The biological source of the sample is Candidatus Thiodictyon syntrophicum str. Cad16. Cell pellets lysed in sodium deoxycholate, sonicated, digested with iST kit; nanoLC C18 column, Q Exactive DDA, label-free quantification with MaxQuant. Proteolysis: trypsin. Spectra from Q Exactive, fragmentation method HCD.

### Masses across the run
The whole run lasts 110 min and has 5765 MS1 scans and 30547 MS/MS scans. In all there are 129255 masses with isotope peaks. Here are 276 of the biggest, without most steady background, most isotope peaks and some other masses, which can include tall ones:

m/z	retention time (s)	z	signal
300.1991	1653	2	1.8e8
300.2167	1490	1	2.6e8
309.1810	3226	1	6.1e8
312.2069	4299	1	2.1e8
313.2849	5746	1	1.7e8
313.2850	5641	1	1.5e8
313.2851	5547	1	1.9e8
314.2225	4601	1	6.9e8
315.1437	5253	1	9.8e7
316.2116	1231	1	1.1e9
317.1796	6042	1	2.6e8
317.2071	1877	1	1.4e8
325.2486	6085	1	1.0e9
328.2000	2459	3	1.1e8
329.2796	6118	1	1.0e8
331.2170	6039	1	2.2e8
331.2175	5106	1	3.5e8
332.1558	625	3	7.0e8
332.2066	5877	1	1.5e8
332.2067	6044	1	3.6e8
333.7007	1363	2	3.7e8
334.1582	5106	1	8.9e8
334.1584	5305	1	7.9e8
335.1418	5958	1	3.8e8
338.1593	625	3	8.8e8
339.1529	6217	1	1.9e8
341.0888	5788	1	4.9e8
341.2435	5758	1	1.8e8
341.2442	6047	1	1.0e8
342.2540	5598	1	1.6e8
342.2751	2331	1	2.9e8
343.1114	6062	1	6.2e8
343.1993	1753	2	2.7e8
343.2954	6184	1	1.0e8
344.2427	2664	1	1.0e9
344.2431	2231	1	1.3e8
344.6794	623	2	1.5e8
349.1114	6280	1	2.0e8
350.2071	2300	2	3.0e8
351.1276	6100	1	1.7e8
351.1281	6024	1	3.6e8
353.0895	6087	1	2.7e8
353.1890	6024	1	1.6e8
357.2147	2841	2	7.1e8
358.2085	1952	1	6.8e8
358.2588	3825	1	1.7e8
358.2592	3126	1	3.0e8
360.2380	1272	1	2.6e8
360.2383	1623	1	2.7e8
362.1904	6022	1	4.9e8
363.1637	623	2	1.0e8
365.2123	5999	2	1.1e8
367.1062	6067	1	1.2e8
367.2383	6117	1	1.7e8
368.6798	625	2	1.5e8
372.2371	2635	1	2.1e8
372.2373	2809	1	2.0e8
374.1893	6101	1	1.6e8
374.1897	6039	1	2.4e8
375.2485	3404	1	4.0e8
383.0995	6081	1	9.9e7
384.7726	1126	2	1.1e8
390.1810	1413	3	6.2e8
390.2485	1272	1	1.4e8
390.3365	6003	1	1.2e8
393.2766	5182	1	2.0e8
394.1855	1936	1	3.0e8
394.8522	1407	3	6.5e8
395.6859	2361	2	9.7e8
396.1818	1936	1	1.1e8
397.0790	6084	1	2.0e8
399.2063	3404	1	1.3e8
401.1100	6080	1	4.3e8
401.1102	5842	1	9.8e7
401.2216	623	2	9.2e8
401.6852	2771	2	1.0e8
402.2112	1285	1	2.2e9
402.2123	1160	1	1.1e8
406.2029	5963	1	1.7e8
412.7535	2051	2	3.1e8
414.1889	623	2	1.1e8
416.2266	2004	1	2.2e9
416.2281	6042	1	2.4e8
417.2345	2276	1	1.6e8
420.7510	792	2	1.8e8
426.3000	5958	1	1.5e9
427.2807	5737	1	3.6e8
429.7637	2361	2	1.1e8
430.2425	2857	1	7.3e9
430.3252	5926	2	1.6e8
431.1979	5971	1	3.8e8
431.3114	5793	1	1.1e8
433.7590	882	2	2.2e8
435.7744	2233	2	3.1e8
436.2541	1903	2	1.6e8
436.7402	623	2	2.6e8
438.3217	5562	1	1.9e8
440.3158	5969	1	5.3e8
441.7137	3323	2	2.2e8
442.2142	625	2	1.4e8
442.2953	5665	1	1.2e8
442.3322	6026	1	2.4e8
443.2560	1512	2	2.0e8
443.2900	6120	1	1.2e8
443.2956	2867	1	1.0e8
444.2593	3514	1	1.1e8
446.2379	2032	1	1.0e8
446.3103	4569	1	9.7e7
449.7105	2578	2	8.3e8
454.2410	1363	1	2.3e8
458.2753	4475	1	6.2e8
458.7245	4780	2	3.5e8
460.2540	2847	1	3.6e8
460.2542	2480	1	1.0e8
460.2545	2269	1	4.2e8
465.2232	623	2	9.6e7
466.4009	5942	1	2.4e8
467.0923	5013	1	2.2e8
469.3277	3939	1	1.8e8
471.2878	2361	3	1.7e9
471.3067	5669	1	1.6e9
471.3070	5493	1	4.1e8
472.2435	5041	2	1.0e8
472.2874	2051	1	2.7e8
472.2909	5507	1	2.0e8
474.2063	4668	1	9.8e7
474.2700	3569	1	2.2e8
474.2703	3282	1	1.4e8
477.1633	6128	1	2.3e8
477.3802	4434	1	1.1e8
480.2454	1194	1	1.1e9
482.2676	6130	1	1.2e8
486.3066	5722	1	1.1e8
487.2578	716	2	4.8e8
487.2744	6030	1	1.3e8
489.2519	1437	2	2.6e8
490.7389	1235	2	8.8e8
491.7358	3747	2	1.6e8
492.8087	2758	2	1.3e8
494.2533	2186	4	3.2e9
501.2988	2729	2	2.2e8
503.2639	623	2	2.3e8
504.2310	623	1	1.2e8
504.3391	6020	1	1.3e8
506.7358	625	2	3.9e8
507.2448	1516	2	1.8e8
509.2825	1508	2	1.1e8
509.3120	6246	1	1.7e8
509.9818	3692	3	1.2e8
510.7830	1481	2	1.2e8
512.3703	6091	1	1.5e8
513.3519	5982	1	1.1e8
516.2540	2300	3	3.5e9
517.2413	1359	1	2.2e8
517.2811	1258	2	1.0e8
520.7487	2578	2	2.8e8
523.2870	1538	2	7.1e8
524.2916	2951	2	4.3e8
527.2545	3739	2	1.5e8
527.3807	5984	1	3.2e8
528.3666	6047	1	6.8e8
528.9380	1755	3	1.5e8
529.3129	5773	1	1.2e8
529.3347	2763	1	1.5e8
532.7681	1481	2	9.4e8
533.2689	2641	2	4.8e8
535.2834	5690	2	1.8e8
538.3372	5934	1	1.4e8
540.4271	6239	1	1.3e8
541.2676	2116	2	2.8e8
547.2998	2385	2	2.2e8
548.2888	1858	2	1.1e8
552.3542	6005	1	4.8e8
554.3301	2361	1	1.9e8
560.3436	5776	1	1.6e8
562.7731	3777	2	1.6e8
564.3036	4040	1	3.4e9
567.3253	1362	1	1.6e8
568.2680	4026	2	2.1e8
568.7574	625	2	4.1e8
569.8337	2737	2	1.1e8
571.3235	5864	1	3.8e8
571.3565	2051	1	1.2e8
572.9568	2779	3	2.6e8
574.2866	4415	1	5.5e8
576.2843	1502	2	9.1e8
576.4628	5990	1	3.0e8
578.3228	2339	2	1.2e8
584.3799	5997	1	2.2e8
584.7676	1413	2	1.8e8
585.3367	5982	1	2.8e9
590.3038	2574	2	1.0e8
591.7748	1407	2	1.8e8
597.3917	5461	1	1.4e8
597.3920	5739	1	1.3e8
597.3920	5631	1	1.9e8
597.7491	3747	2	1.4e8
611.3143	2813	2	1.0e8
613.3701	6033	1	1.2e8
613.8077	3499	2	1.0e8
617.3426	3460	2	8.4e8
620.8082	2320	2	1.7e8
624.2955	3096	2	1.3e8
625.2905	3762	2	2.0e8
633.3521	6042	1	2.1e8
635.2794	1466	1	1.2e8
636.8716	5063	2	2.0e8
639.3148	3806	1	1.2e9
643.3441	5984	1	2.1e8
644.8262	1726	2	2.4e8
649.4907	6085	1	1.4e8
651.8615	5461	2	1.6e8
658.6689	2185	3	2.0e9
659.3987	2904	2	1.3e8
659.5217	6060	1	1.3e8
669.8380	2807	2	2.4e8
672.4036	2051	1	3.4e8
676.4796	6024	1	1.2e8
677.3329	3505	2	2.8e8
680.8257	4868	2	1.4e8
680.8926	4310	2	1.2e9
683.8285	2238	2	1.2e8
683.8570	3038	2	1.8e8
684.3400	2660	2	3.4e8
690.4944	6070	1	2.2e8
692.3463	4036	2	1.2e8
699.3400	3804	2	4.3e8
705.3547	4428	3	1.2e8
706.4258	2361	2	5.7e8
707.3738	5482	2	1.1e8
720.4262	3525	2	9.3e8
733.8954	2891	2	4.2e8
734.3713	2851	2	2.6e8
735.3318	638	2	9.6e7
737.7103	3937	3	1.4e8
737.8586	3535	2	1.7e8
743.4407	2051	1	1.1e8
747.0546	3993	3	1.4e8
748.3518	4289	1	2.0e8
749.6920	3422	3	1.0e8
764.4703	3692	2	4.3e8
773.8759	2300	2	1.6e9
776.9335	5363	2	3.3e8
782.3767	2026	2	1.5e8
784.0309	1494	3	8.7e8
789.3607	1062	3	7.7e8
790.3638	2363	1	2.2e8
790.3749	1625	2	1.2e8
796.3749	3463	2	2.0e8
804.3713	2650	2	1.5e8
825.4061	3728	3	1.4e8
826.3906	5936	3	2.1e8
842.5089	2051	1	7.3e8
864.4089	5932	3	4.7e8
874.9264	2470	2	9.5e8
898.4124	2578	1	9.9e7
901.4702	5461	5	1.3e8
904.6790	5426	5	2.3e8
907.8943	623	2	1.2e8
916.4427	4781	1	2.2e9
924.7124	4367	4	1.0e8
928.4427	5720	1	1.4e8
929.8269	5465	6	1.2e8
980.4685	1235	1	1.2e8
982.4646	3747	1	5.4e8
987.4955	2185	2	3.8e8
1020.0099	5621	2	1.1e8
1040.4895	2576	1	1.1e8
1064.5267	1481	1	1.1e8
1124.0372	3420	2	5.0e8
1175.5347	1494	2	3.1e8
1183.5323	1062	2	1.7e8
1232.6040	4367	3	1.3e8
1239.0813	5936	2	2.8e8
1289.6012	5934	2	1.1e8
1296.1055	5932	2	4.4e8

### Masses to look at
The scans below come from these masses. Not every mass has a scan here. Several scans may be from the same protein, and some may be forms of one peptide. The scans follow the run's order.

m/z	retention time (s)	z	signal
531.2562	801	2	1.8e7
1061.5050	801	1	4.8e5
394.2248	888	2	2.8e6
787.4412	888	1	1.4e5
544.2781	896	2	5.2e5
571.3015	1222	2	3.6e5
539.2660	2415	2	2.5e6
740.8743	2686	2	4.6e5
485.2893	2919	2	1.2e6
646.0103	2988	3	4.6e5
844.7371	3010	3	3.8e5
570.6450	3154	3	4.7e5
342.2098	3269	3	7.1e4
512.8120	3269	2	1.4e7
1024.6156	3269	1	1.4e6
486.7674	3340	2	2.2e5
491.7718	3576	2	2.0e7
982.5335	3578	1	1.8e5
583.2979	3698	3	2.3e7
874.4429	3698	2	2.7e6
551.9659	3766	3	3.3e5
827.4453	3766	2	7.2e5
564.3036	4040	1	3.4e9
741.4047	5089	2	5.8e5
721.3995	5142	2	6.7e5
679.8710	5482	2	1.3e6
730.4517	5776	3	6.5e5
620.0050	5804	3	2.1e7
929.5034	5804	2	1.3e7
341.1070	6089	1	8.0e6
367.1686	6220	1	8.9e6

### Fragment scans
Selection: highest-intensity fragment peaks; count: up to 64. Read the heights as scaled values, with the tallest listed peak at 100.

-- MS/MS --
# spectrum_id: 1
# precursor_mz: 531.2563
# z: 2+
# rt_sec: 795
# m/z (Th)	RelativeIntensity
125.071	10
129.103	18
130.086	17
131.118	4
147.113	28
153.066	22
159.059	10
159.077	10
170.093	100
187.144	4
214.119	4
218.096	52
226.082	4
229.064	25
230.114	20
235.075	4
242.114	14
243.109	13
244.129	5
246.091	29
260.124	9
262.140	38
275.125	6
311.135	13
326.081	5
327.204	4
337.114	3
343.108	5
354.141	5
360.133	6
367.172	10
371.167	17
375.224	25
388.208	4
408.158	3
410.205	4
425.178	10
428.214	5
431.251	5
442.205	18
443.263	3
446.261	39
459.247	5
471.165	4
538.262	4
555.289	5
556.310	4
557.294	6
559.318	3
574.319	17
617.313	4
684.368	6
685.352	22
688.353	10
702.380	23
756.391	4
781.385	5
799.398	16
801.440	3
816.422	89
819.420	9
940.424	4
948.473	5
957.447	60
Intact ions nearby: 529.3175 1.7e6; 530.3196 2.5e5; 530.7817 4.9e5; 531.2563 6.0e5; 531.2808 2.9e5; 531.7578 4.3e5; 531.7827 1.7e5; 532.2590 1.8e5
Interpretation: NMNQQALDK
Estimated confidence: 99%
Annotation:
ion	m/z
y7	816.422
a2	218.096
y4	446.261
y2	262.140
b2	246.091
y1	147.113
b2-17	229.064
y3	375.224
y6	702.380
y6-17	685.352
internal NQQA	442.205
y1-18	129.103
internal NQQ	371.167
y1-17	130.086
y5	574.319
y7-17	799.398
internal NQ	243.109
b3	360.133
y5-17	557.294
y6-18	684.368
b3-17	343.108
internal QALD	428.214
y2-18	244.129
b4-17	471.165
y5-18	556.310

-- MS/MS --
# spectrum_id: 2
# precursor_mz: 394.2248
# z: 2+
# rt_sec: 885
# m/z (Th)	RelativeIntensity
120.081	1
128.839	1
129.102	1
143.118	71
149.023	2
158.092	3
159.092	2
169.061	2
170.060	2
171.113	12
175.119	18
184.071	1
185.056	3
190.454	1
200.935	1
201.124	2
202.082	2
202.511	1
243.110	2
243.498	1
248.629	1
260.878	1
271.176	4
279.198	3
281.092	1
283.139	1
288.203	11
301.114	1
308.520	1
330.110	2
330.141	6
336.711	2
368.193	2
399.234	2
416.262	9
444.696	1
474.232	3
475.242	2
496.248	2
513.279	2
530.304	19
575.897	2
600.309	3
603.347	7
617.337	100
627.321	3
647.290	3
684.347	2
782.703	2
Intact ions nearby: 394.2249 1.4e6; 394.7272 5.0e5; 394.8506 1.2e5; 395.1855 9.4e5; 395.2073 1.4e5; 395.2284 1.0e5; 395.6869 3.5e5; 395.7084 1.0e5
Interpretation: GLSNQIR
Estimated confidence: 99%
Annotation:
ion	m/z
y5	617.337
a2	143.118
y4	530.304
y1	175.119
b2	171.113
y2	288.203
y3	416.262
internal SNQ	330.141
y2-17	271.176
y5-17	600.309
y1-17	158.092
internal LS	201.124
y4-17	513.279
internal SN	202.082
y3-17	399.234
internal NQ	243.110
internal SN-18	184.071

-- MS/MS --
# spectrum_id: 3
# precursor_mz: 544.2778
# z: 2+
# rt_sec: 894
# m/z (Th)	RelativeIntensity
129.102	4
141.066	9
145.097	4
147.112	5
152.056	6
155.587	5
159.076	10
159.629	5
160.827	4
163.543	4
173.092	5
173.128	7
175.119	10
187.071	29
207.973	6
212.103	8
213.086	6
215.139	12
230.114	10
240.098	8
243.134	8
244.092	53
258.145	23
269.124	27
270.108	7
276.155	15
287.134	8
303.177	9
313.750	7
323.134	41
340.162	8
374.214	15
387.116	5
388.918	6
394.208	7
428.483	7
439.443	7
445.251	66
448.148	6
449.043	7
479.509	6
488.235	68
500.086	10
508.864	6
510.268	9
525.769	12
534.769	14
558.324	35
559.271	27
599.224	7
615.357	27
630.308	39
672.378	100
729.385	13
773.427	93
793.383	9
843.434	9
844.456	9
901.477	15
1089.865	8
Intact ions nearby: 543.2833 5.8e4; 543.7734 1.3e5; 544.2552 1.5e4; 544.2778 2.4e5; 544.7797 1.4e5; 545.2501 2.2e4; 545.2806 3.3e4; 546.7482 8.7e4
Interpretation: ADGATGAVAAGAR
Estimated confidence: 99%
Annotation:
ion	m/z
y8	672.378
y9	773.427
y5	445.251
b3	244.092
b2	187.071
y7	615.357
y4	374.214
y11	901.477
y1	175.119
internal GAT	230.114
a2	159.076
y10	844.456
y3	303.177
internal GATG	287.134
internal GAT-18	212.103
internal AT	173.092
internal AT-28	145.097

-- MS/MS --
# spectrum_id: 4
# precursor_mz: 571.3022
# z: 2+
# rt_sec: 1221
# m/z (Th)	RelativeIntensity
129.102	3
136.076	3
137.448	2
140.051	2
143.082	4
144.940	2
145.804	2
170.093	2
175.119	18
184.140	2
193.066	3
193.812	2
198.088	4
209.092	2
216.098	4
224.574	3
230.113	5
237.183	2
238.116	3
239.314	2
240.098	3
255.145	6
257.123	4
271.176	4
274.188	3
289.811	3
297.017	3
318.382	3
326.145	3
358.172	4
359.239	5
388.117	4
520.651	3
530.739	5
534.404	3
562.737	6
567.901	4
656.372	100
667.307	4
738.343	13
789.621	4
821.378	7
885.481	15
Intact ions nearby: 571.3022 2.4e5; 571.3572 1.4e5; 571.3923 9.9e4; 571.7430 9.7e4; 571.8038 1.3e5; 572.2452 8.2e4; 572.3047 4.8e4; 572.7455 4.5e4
Interpretation: AANTQPAEALR
Estimated confidence: 99%
Annotation:
ion	m/z
y6	656.372
y1	175.119
y8	885.481
internal TQ	230.113
y3	359.239
b2	143.082
b4	358.172
internal NT	216.098
internal NT-18	198.088
y2-17	271.176
b3	257.123
b3-17	240.098

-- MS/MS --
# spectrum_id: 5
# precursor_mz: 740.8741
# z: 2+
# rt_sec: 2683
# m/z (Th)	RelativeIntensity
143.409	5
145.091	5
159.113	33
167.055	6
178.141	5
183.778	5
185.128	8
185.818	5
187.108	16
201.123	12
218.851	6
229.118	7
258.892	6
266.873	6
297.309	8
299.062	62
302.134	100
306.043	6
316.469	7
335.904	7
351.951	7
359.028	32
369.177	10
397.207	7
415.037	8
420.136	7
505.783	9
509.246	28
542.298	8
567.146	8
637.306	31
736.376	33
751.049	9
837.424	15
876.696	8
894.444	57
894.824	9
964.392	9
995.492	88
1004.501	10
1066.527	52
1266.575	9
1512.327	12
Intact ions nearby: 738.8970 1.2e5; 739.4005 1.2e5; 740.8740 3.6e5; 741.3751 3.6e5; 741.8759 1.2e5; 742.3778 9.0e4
Interpretation: SVDLATGTVQGGYGR
Estimated confidence: 99%
Annotation:
ion	m/z
b3	302.134
y10	995.492
y9	894.444
y11	1066.527
a2	159.113
y7	736.376
y6	637.306
y5	509.246
b2	187.108
y8	837.424
internal TV	201.123
internal LA	185.128
b4-18	397.207
internal DL	229.118

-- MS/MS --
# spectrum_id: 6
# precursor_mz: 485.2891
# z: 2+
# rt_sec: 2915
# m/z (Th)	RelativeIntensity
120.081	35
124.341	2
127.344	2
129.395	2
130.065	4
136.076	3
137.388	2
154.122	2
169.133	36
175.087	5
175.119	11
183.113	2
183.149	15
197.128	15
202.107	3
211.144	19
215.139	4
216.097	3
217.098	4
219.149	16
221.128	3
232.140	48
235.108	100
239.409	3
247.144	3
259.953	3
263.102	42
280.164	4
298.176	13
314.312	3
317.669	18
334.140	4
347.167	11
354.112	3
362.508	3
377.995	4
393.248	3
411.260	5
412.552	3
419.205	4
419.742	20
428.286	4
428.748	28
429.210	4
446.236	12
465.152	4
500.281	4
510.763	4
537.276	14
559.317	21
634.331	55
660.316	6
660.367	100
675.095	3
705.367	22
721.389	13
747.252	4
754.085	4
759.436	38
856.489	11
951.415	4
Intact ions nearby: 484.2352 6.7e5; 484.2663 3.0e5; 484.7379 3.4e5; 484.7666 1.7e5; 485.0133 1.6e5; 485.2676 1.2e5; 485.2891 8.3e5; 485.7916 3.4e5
Interpretation: LPVTLVDGR
Estimated confidence: 99%
Annotation:
ion	m/z
y6	660.367
y2	232.140
y7	759.436
internal PV-28	169.133
y8(2+)	428.748
y5	559.317
y8-18(2+)	419.742
b2	211.144
a2	183.149
internal PV	197.128
internal PVT	298.176
y4	446.236
y8	856.489
y1	175.119
y3	347.167
b4	411.260
internal TL	215.139
y5(2+)	280.164
y4-17	429.210
b4-18	393.248

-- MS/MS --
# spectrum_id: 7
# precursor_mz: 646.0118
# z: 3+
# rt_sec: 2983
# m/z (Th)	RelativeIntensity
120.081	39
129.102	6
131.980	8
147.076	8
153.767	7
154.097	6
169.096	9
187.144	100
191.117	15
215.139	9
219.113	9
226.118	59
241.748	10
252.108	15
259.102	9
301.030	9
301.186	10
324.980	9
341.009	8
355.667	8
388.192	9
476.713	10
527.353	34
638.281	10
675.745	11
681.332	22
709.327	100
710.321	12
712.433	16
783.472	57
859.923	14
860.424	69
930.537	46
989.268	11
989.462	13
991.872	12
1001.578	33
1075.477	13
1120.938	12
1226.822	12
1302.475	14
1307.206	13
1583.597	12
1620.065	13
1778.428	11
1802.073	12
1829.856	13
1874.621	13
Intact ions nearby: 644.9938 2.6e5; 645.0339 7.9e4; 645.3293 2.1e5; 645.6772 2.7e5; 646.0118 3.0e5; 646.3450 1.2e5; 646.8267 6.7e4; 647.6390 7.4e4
Interpretation: HNLSQEPQAFAANPAVLK with an M+1 precursor
Estimated confidence: 90%
Annotation:
ion	m/z
b6	709.327
y8	783.472
y9	930.537
Imm-F	120.081
y5	527.353
y10	1001.578
a6	681.332
y7	712.433
b2	252.108
y1-18	129.102

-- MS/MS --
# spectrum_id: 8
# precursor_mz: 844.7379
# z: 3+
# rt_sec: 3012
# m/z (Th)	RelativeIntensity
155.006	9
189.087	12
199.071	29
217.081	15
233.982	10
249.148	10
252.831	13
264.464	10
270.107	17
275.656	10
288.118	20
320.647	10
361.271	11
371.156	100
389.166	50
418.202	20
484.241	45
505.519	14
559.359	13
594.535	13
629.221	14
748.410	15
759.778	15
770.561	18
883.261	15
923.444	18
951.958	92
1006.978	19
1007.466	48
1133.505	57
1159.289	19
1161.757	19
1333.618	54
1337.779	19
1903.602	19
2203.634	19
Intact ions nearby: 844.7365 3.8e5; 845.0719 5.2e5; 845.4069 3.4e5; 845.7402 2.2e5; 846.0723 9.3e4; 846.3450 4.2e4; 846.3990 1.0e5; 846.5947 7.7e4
Interpretation: DTATIQGPSGATVTVHQTSFDNER
Estimated confidence: 90%
Annotation:
ion	m/z
b4-18	371.156
y18(2+)	951.958
y9	1133.505
y11	1333.618
b4	389.166
y19-17(2+)	1007.466
b5-18	484.241
b2-18	199.071
b3	288.118
y3	418.202
y19-18(2+)	1006.978
y17(2+)	923.444
b3-18	270.107
b2	217.081
a2	189.087

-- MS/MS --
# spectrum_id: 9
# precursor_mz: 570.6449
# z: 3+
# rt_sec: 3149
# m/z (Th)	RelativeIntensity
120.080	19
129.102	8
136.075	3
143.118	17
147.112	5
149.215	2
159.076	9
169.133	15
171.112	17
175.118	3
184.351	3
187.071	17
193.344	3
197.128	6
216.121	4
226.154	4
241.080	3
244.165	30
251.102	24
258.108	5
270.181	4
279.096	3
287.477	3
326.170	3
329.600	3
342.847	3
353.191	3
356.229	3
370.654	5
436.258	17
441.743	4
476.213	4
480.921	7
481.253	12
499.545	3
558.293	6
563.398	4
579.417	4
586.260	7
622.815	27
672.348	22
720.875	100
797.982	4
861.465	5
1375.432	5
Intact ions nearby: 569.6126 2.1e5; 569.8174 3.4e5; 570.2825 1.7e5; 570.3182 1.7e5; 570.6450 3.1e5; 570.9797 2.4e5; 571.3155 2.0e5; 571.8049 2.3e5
Interpretation: GIVPVEEDQVAELRR
Estimated confidence: 99%
Annotation:
ion	m/z
y12(2+)	720.875
y10(2+)	622.815
y11(2+)	672.348
y7(2+)	436.258
a2	143.118
b2	171.112
internal VP-28	169.133
y12(3+) iso1	481.253
y12(3+)	480.921
y9(2+)	558.293
internal VP	197.128
b3	270.181
y1	175.118
internal PVE	326.170

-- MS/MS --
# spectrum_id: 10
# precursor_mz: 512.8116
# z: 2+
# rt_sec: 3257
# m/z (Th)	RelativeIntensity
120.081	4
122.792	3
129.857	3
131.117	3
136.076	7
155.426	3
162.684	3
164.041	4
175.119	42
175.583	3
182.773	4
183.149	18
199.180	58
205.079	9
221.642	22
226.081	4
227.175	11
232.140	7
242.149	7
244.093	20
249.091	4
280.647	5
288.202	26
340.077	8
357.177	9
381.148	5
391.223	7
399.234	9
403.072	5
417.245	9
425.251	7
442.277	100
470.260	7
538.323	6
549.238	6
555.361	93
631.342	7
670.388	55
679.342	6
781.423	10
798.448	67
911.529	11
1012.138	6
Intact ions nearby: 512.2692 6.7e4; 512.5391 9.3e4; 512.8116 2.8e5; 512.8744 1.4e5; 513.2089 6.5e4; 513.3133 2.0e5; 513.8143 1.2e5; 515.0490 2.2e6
Interpretation: ILQDIPIGR
Estimated confidence: 99%
Annotation:
ion	m/z
y4	442.277
y5	555.361
y7	798.448
a2	199.180
y6	670.388
y1	175.119
y4(2+)	221.642
internal QD	244.093
b2	227.175
y8	911.529
y7-17	781.423
internal LQD	357.177
y2	232.140
b4	470.260
internal LQ	242.149
y4-17	425.251

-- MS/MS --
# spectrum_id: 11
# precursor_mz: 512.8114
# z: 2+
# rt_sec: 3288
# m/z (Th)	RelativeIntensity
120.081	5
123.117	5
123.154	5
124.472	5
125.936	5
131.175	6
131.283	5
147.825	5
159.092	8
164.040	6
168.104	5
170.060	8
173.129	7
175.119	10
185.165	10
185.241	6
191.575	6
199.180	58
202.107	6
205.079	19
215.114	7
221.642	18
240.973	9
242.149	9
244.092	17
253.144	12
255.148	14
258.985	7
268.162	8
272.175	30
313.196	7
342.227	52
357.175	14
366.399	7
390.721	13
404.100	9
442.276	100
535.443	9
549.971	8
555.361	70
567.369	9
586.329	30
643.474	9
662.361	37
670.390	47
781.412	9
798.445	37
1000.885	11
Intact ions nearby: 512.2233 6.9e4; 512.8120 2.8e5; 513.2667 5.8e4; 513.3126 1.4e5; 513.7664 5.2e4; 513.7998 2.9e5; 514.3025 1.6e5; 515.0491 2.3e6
The same precursor as scan 10. Shared peaks include scan 10's y1, y4, y4(2+), y5, y6 and y7.
Interpretation: ILQDIPIGR
Estimated confidence: 99%
Annotation:
ion	m/z
y4	442.276
y5	555.361
a2	199.180
y6	670.390
y7	798.445
y4(2+)	221.642
internal QD	244.092
internal LQD	357.175
y7-18(2+)	390.721
y1	175.119
internal LQ	242.149
y7-17	781.412
y2-17	215.114

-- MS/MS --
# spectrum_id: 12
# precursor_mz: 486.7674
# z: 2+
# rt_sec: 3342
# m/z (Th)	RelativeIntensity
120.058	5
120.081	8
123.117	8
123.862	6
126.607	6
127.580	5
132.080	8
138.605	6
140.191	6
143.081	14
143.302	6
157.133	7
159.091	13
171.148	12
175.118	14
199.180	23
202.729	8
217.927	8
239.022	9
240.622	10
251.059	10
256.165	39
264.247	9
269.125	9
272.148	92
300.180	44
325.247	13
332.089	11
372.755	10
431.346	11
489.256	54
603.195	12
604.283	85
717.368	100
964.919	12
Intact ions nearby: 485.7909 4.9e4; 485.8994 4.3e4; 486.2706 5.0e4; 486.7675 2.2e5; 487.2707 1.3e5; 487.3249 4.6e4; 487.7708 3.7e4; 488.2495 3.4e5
Interpretation: AALLDWQR
Estimated confidence: 99%
Annotation:
ion	m/z
y5	717.368
y4	604.283
y3	489.256
b3	256.165
b2	143.081
y1	175.118
Imm-W	159.091

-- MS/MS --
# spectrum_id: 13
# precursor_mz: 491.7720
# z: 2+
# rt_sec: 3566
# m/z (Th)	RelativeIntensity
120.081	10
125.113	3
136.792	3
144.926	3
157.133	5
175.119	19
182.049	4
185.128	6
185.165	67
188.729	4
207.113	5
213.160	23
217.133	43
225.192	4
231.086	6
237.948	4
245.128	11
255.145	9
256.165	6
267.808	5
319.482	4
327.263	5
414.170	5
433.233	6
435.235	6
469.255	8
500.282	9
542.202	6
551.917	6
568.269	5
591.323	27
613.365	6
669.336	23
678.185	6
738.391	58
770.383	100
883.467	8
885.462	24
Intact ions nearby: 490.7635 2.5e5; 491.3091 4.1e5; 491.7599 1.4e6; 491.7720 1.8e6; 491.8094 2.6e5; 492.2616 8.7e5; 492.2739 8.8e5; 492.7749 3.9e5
Interpretation: VITAEFFR
Estimated confidence: 99%
Annotation:
ion	m/z
y6	770.383
a2	185.165
y5	669.336
b2	213.160
y1	175.119
Imm-F	120.081
y3	469.255
y7	883.467
y7-18(2+)	433.233

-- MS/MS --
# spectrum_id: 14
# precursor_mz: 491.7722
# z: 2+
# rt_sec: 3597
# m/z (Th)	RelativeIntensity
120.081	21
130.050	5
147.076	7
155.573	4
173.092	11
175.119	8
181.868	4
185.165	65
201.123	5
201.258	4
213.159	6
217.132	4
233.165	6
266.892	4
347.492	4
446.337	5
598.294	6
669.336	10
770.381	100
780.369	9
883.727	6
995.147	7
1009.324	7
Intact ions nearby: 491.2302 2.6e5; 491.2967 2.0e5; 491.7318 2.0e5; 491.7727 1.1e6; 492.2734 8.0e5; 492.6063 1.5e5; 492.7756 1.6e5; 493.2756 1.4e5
The same precursor as scan 13. Recurring here: scan 13's b2, y1, y5 and y6.
Interpretation: VITAEFFR
Estimated confidence: 98%
Annotation:
ion	m/z
y6	770.381
a2	185.165
Imm-F	120.081
internal TA	173.092
y5	669.336
y1	175.119
y4	598.294
b2	213.159

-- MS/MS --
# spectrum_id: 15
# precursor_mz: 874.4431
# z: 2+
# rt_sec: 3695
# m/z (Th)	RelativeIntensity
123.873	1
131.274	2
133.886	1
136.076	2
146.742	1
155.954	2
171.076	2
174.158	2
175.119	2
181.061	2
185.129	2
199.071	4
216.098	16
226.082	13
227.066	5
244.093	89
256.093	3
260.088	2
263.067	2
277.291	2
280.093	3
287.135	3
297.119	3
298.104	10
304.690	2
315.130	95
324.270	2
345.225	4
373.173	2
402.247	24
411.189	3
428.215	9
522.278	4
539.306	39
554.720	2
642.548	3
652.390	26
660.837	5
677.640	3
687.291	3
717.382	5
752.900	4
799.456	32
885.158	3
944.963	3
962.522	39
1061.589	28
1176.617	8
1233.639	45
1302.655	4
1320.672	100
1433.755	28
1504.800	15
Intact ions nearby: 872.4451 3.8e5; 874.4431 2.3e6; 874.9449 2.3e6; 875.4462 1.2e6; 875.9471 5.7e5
Interpretation: NEALSGDVYFIHGGLR
Estimated confidence: 99%
Annotation:
ion	m/z
y12	1320.672
b3	315.130
b2	244.093
y11	1233.639
y5	539.306
y8	962.522
y7	799.456
y13	1433.755
y9	1061.589
y6	652.390
y4	402.247
a2	216.098
y14	1504.800
b2-18	226.082
b3-17	298.104
b4	428.215
y10	1176.617
b2-17	227.066
y12(2+)	660.837
y13(2+)	717.382
y5-17	522.278
y12-18	1302.655
y3	345.225
y14(2+)	752.900
b3-18	297.119
b4-17	411.189
a3	287.135
b7	687.291
internal SGD	260.088
internal LSGD	373.173
internal AL	185.129
y1	175.119
Imm-Y	136.076

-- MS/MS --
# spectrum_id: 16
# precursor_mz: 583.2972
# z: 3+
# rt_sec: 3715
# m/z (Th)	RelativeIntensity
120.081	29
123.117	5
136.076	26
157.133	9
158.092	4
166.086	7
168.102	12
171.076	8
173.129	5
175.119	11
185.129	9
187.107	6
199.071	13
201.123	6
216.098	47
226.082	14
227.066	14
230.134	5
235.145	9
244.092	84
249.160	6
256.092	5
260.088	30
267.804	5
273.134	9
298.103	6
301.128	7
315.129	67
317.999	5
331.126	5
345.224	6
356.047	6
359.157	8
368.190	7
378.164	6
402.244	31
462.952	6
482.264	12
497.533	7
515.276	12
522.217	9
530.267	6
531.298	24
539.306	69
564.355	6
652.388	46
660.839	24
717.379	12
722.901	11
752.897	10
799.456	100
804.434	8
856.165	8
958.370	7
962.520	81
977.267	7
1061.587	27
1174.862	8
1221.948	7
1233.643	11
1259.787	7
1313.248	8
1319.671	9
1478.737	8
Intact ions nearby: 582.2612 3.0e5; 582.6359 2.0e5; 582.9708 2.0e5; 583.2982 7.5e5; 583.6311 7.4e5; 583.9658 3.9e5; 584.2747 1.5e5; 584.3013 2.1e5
Same neutral mass as scan 15, in a different charge state and at about the same time. Recurring here: scan 15's y6, y7, y8, y9, y11, y12(2+), y13(2+) and y14(2+).
Interpretation: NEALSGDVYFIHGGLR
Estimated confidence: 99%
Annotation:
ion	m/z
y7	799.456
b2	244.092
y8	962.520
y5	539.306
b3	315.129
a2	216.098
y6	652.388
y4	402.244
internal SGD	260.088
Imm-F	120.081
y9	1061.587
Imm-Y	136.076
y9(2+)	531.298
y12(2+)	660.839
b2-18	226.082
b2-17	227.066
y13(2+)	717.379
y11	1233.643
y1	175.119
y14(2+)	752.897
internal AL-28	157.133
internal AL	185.129
internal SGDV	359.157
internal LS	201.123
internal DVY	378.164
b3-17	298.103
y3	345.224
internal LS-28	173.129
y1-17	158.092

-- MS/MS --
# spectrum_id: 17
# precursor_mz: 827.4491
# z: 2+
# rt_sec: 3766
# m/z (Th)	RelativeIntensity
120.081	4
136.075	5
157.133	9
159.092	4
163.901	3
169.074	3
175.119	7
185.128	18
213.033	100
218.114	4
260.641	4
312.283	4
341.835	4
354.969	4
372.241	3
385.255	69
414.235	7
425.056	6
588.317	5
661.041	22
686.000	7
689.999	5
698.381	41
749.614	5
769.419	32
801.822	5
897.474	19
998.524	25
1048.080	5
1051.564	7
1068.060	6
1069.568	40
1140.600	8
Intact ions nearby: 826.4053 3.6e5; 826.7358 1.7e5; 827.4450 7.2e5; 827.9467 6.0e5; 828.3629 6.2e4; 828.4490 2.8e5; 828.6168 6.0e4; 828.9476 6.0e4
Interpretation: LALDTAATQAPTDPLR
Estimated confidence: 90%
Annotation:
ion	m/z
y3	385.255
y6	698.381
y10	1069.568
y7	769.419
y9	998.524
y8	897.474
b2	185.128
a2	157.133
y11	1140.600
y1	175.119

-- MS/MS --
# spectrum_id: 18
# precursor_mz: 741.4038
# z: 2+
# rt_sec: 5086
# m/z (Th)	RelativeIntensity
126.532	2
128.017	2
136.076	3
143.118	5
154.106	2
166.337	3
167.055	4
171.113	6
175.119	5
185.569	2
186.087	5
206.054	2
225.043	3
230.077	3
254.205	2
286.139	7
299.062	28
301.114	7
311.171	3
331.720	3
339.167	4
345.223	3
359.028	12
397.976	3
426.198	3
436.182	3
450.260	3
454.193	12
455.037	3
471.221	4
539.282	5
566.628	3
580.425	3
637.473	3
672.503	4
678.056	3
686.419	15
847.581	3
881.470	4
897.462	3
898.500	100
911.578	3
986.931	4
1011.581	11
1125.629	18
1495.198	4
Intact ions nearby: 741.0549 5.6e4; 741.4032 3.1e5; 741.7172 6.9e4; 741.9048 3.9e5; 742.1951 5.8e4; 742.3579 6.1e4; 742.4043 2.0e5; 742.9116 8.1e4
Interpretation: GLDANLPDLVEAVR
Estimated confidence: 99%
Annotation:
ion	m/z
y8	898.500
y10	1125.629
y6	686.419
b5-17	454.193
y9	1011.581
b3	286.139
internal DAN	301.114
b2	171.113
y1	175.119
a2	143.118
internal AN	186.087
y8-17	881.470
b5	471.221
b4-18	339.167
y3	345.223

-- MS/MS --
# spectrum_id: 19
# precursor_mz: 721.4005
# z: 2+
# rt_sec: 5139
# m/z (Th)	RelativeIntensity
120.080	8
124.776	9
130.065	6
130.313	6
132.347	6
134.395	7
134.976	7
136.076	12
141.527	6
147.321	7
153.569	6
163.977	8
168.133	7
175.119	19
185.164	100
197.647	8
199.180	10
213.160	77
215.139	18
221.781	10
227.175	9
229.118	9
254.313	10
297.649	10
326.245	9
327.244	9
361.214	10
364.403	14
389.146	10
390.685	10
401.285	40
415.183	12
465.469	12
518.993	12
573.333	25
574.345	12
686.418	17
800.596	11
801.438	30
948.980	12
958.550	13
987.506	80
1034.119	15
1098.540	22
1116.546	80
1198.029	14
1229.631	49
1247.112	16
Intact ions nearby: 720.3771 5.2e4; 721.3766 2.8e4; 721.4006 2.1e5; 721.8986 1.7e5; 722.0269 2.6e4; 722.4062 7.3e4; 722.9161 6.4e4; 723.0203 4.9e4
Interpretation: VLLEGEDLGDLIR
Estimated confidence: 99%
Annotation:
ion	m/z
a2	185.164
y10	1116.546
y9	987.506
b2	213.160
y11	1229.631
y3	401.285
y7	801.438
y5	573.333
y10-18	1098.540
y1	175.119
y6	686.418
internal GEDL	415.183
internal LL-28	199.180
b3	326.245
internal LL	227.175
internal DL	229.118

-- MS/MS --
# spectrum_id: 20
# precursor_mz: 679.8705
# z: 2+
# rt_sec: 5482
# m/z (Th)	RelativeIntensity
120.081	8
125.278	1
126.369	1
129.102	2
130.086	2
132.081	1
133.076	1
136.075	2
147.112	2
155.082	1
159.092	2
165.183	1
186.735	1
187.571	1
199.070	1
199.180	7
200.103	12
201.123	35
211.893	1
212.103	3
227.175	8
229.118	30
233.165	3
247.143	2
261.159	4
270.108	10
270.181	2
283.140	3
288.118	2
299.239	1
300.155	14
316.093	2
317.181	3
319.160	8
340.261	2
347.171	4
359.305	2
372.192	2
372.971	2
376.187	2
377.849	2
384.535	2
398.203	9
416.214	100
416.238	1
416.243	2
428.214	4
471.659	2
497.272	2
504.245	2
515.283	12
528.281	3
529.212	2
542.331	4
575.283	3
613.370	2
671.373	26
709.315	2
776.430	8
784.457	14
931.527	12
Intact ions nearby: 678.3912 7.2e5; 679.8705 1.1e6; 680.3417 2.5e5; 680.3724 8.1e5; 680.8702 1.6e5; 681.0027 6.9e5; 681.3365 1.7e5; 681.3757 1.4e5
Interpretation: DLAQFLGVVPGDK
Estimated confidence: 99%
Annotation:
ion	m/z
y4	416.214
a2	201.123
b2	229.118
y7	671.373
b3	300.155
y8	784.457
y5	515.283
internal AQ	200.103
y9	931.527
internal PGD	270.108
y4-18	398.203
Imm-F	120.081
y3	319.160
internal FL	261.159
internal AQF	347.171
b4	428.214
b5	575.283
internal FL-28	233.165
internal LGV	270.181
y5-18	497.272
y1	147.112
y1-18	129.102
y1-17	130.086
internal PG	155.082

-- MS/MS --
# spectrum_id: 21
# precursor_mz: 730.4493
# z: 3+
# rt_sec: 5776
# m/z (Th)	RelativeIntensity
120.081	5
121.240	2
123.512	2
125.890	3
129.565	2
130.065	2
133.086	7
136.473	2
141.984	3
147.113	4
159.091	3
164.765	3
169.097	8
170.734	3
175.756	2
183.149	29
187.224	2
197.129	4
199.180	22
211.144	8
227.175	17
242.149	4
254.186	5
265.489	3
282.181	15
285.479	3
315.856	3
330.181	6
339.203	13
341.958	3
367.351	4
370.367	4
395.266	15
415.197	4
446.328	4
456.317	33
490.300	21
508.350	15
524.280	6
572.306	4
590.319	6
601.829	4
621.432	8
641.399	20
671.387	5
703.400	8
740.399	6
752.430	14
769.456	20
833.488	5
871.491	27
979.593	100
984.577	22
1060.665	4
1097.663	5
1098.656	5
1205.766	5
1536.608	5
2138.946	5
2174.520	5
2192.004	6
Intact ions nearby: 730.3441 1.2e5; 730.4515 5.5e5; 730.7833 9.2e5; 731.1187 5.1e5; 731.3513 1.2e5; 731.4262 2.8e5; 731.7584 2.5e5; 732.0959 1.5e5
Interpretation: IILSFEPAILIPIQGQPVLK
Estimated confidence: 99%
Annotation:
ion	m/z
y9	979.593
y4	456.317
internal IP-28	183.149
b8	871.491
b9	984.577
a2	199.180
y9(2+)	490.300
y6	641.399
y7	769.456
b2	227.175
internal PAILI	508.350
internal PAIL	395.266
internal PAI	282.181
y7-17	752.430
internal PIQ	339.203
b6	703.400
internal IP	211.144
internal PA	169.097
internal PIQGQ	524.280
y11	1205.766
Imm-F	120.081
b10	1097.663
internal IQ	242.149
y1	147.113
internal PV	197.129

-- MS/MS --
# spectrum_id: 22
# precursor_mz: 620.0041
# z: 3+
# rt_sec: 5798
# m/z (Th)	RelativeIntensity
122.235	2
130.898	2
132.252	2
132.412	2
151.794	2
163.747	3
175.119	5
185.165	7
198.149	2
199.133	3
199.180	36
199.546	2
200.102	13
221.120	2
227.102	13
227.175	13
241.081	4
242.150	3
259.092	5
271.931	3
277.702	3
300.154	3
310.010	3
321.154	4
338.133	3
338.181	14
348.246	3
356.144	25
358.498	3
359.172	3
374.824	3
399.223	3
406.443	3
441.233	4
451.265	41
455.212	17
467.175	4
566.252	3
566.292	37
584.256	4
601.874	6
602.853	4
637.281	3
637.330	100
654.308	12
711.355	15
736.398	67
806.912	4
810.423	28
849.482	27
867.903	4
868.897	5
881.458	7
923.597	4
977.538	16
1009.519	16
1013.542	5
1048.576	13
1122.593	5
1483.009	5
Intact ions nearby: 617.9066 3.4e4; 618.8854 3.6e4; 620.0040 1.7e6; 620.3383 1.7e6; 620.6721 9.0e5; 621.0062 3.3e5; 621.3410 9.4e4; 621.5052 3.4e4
Interpretation: LIEPEEVAQLVADIYR
Estimated confidence: 99%
Annotation:
ion	m/z
y5	637.330
y6	736.398
y3	451.265
y4	566.292
a2	199.180
b7	810.423
y7	849.482
internal EPE	356.144
internal PEEV	455.212
b9	1009.519
y8	977.538
b6	711.355
y2	338.181
internal AQ	200.102
b2	227.175
y9	1048.576
internal EP	227.102
internal PEEVAQ	654.308
b8	881.458
y1	175.119
internal EE	259.092
b10	1122.593
y2-17	321.154
internal EE-18	241.081
internal EPE-18	338.133
internal LVAD	399.223
internal QL	242.150
internal EVA	300.154

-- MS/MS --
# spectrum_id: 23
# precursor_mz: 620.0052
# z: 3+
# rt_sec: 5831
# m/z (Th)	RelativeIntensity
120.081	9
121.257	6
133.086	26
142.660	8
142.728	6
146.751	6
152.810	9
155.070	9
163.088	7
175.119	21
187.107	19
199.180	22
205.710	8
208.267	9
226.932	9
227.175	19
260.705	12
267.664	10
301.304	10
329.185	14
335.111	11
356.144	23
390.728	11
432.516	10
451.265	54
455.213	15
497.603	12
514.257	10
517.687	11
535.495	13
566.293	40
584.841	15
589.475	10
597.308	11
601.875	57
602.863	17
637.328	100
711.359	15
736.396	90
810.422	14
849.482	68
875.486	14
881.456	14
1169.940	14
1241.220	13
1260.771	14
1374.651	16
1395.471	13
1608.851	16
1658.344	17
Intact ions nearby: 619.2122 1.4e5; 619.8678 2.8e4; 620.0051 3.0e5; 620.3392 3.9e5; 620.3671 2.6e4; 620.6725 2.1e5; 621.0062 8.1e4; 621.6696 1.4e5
Same precursor as scan 22. Shared peaks include scan 22's b7, b8, y1, y3, y4, y5, y6 and y7.
Interpretation: LIEPEEVAQLVADIYR
Estimated confidence: 99%
Annotation:
ion	m/z
y5	637.328
y6	736.396
y7	849.482
y3	451.265
y4	566.293
internal EPE	356.144
a2	199.180
y1	175.119
b2	227.175
b6	711.359
internal PEEV	455.213
b8	881.456
b7	810.422

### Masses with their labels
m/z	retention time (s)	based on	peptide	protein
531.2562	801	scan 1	NMNQQALDK	Ketoreductase domain-containing protein (A0A2K8UBJ6)
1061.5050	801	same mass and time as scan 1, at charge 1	NMNQQALDK	Ketoreductase domain-containing protein (A0A2K8UBJ6)
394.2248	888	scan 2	GLSNQIR	Ketoreductase domain-containing protein (A0A2K8UBJ6)
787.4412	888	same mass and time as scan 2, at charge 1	GLSNQIR	Ketoreductase domain-containing protein (A0A2K8UBJ6)
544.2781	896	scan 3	ADGATGAVAAGAR	LysM domain-containing protein (A0A2K8UIJ3)
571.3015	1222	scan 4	AANTQPAEALR	ABC transporter permease (A0A2K8UGN7)
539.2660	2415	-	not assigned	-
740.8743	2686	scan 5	SVDLATGTVQGGYGR	LysM domain-containing protein (A0A2K8UIJ3)
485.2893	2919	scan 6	LPVTLVDGR	Arsenical resistance operon transcriptional repressor ArsD (A0A2K8U8V4)
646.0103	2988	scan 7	HNLSQEPQAFAANPAVLK with an M+1 precursor	Arsenical resistance operon transcriptional repressor ArsD (A0A2K8U8V4)
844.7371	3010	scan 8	DTATIQGPSGATVTVHQTSFDNER	LysM domain-containing protein (A0A2K8UIJ3)
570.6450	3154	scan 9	GIVPVEEDQVAELRR	ABC transporter permease (A0A2K8UGN7)
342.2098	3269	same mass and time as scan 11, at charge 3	ILQDIPIGR	Ketoreductase domain-containing protein (A0A2K8UBJ6)
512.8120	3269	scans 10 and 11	ILQDIPIGR	Ketoreductase domain-containing protein (A0A2K8UBJ6)
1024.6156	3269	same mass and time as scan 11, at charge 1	ILQDIPIGR	Ketoreductase domain-containing protein (A0A2K8UBJ6)
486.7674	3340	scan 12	AALLDWQR	cmk
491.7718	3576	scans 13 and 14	VITAEFFR	Ketoreductase domain-containing protein (A0A2K8UBJ6)
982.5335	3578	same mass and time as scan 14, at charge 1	VITAEFFR	Ketoreductase domain-containing protein (A0A2K8UBJ6)
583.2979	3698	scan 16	NEALSGDVYFIHGGLR	Ketoreductase domain-containing protein (A0A2K8UBJ6)
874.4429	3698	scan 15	NEALSGDVYFIHGGLR	Ketoreductase domain-containing protein (A0A2K8UBJ6)
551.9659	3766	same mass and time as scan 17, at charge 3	LALDTAATQAPTDPLR	Arsenical resistance operon transcriptional repressor ArsD (A0A2K8U8V4)
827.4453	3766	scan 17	LALDTAATQAPTDPLR	Arsenical resistance operon transcriptional repressor ArsD (A0A2K8U8V4)
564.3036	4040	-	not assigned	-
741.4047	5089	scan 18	GLDANLPDLVEAVR	cmk
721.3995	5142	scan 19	VLLEGEDLGDLIR	cmk
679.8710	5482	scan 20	DLAQFLGVVPGDK	ABC transporter permease (A0A2K8UGN7)
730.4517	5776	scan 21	IILSFEPAILIPIQGQPVLK	LysM domain-containing protein (A0A2K8UIJ3)
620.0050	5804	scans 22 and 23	LIEPEEVAQLVADIYR	Ketoreductase domain-containing protein (A0A2K8UBJ6)
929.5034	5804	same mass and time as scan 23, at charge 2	LIEPEEVAQLVADIYR	Ketoreductase domain-containing protein (A0A2K8UBJ6)
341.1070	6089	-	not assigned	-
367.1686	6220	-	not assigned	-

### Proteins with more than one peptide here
- Scans 1, 2, 10, 11, 13, 14, 15, 16, 22 and 23: 6 peptides of Ketoreductase domain-containing protein (THSYN_19515, A0A2K8UBJ6, Candidatus Thiodictyon). These scans cover residues 179-186, 188-194 and 210-259 of its 264 residues.
- Scans 3, 5, 8 and 21: 4 peptides of LysM domain-containing protein (THSYN_30970, A0A2K8UIJ3, Candidatus Thiodictyon). These scans cover residues 283-302, 743-757, 762-774 and 801-824 of its 945 residues.
- Scans 4, 9 and 20: 3 peptides of ABC transporter permease (THSYN_12515, A0A2K8UGN7, Candidatus Thiodictyon). These scans cover residues 118-132, 154-166 and 404-414 of its 416 residues.
- Scans 6, 7 and 17: 3 peptides of Arsenical resistance operon transcriptional repressor ArsD (THSYN_14225, A0A2K8U8V4, Candidatus Thiodictyon). These scans cover residues 46-63, 72-80 and 97-112 of its 127 residues.
- Scans 12, 18 and 19: 3 peptides of Cytidylate kinase (cmk, A0A2K8U589, Candidatus Thiodictyon). These scans cover residues 94-106, 125-132 and 180-193 of its 248 residues.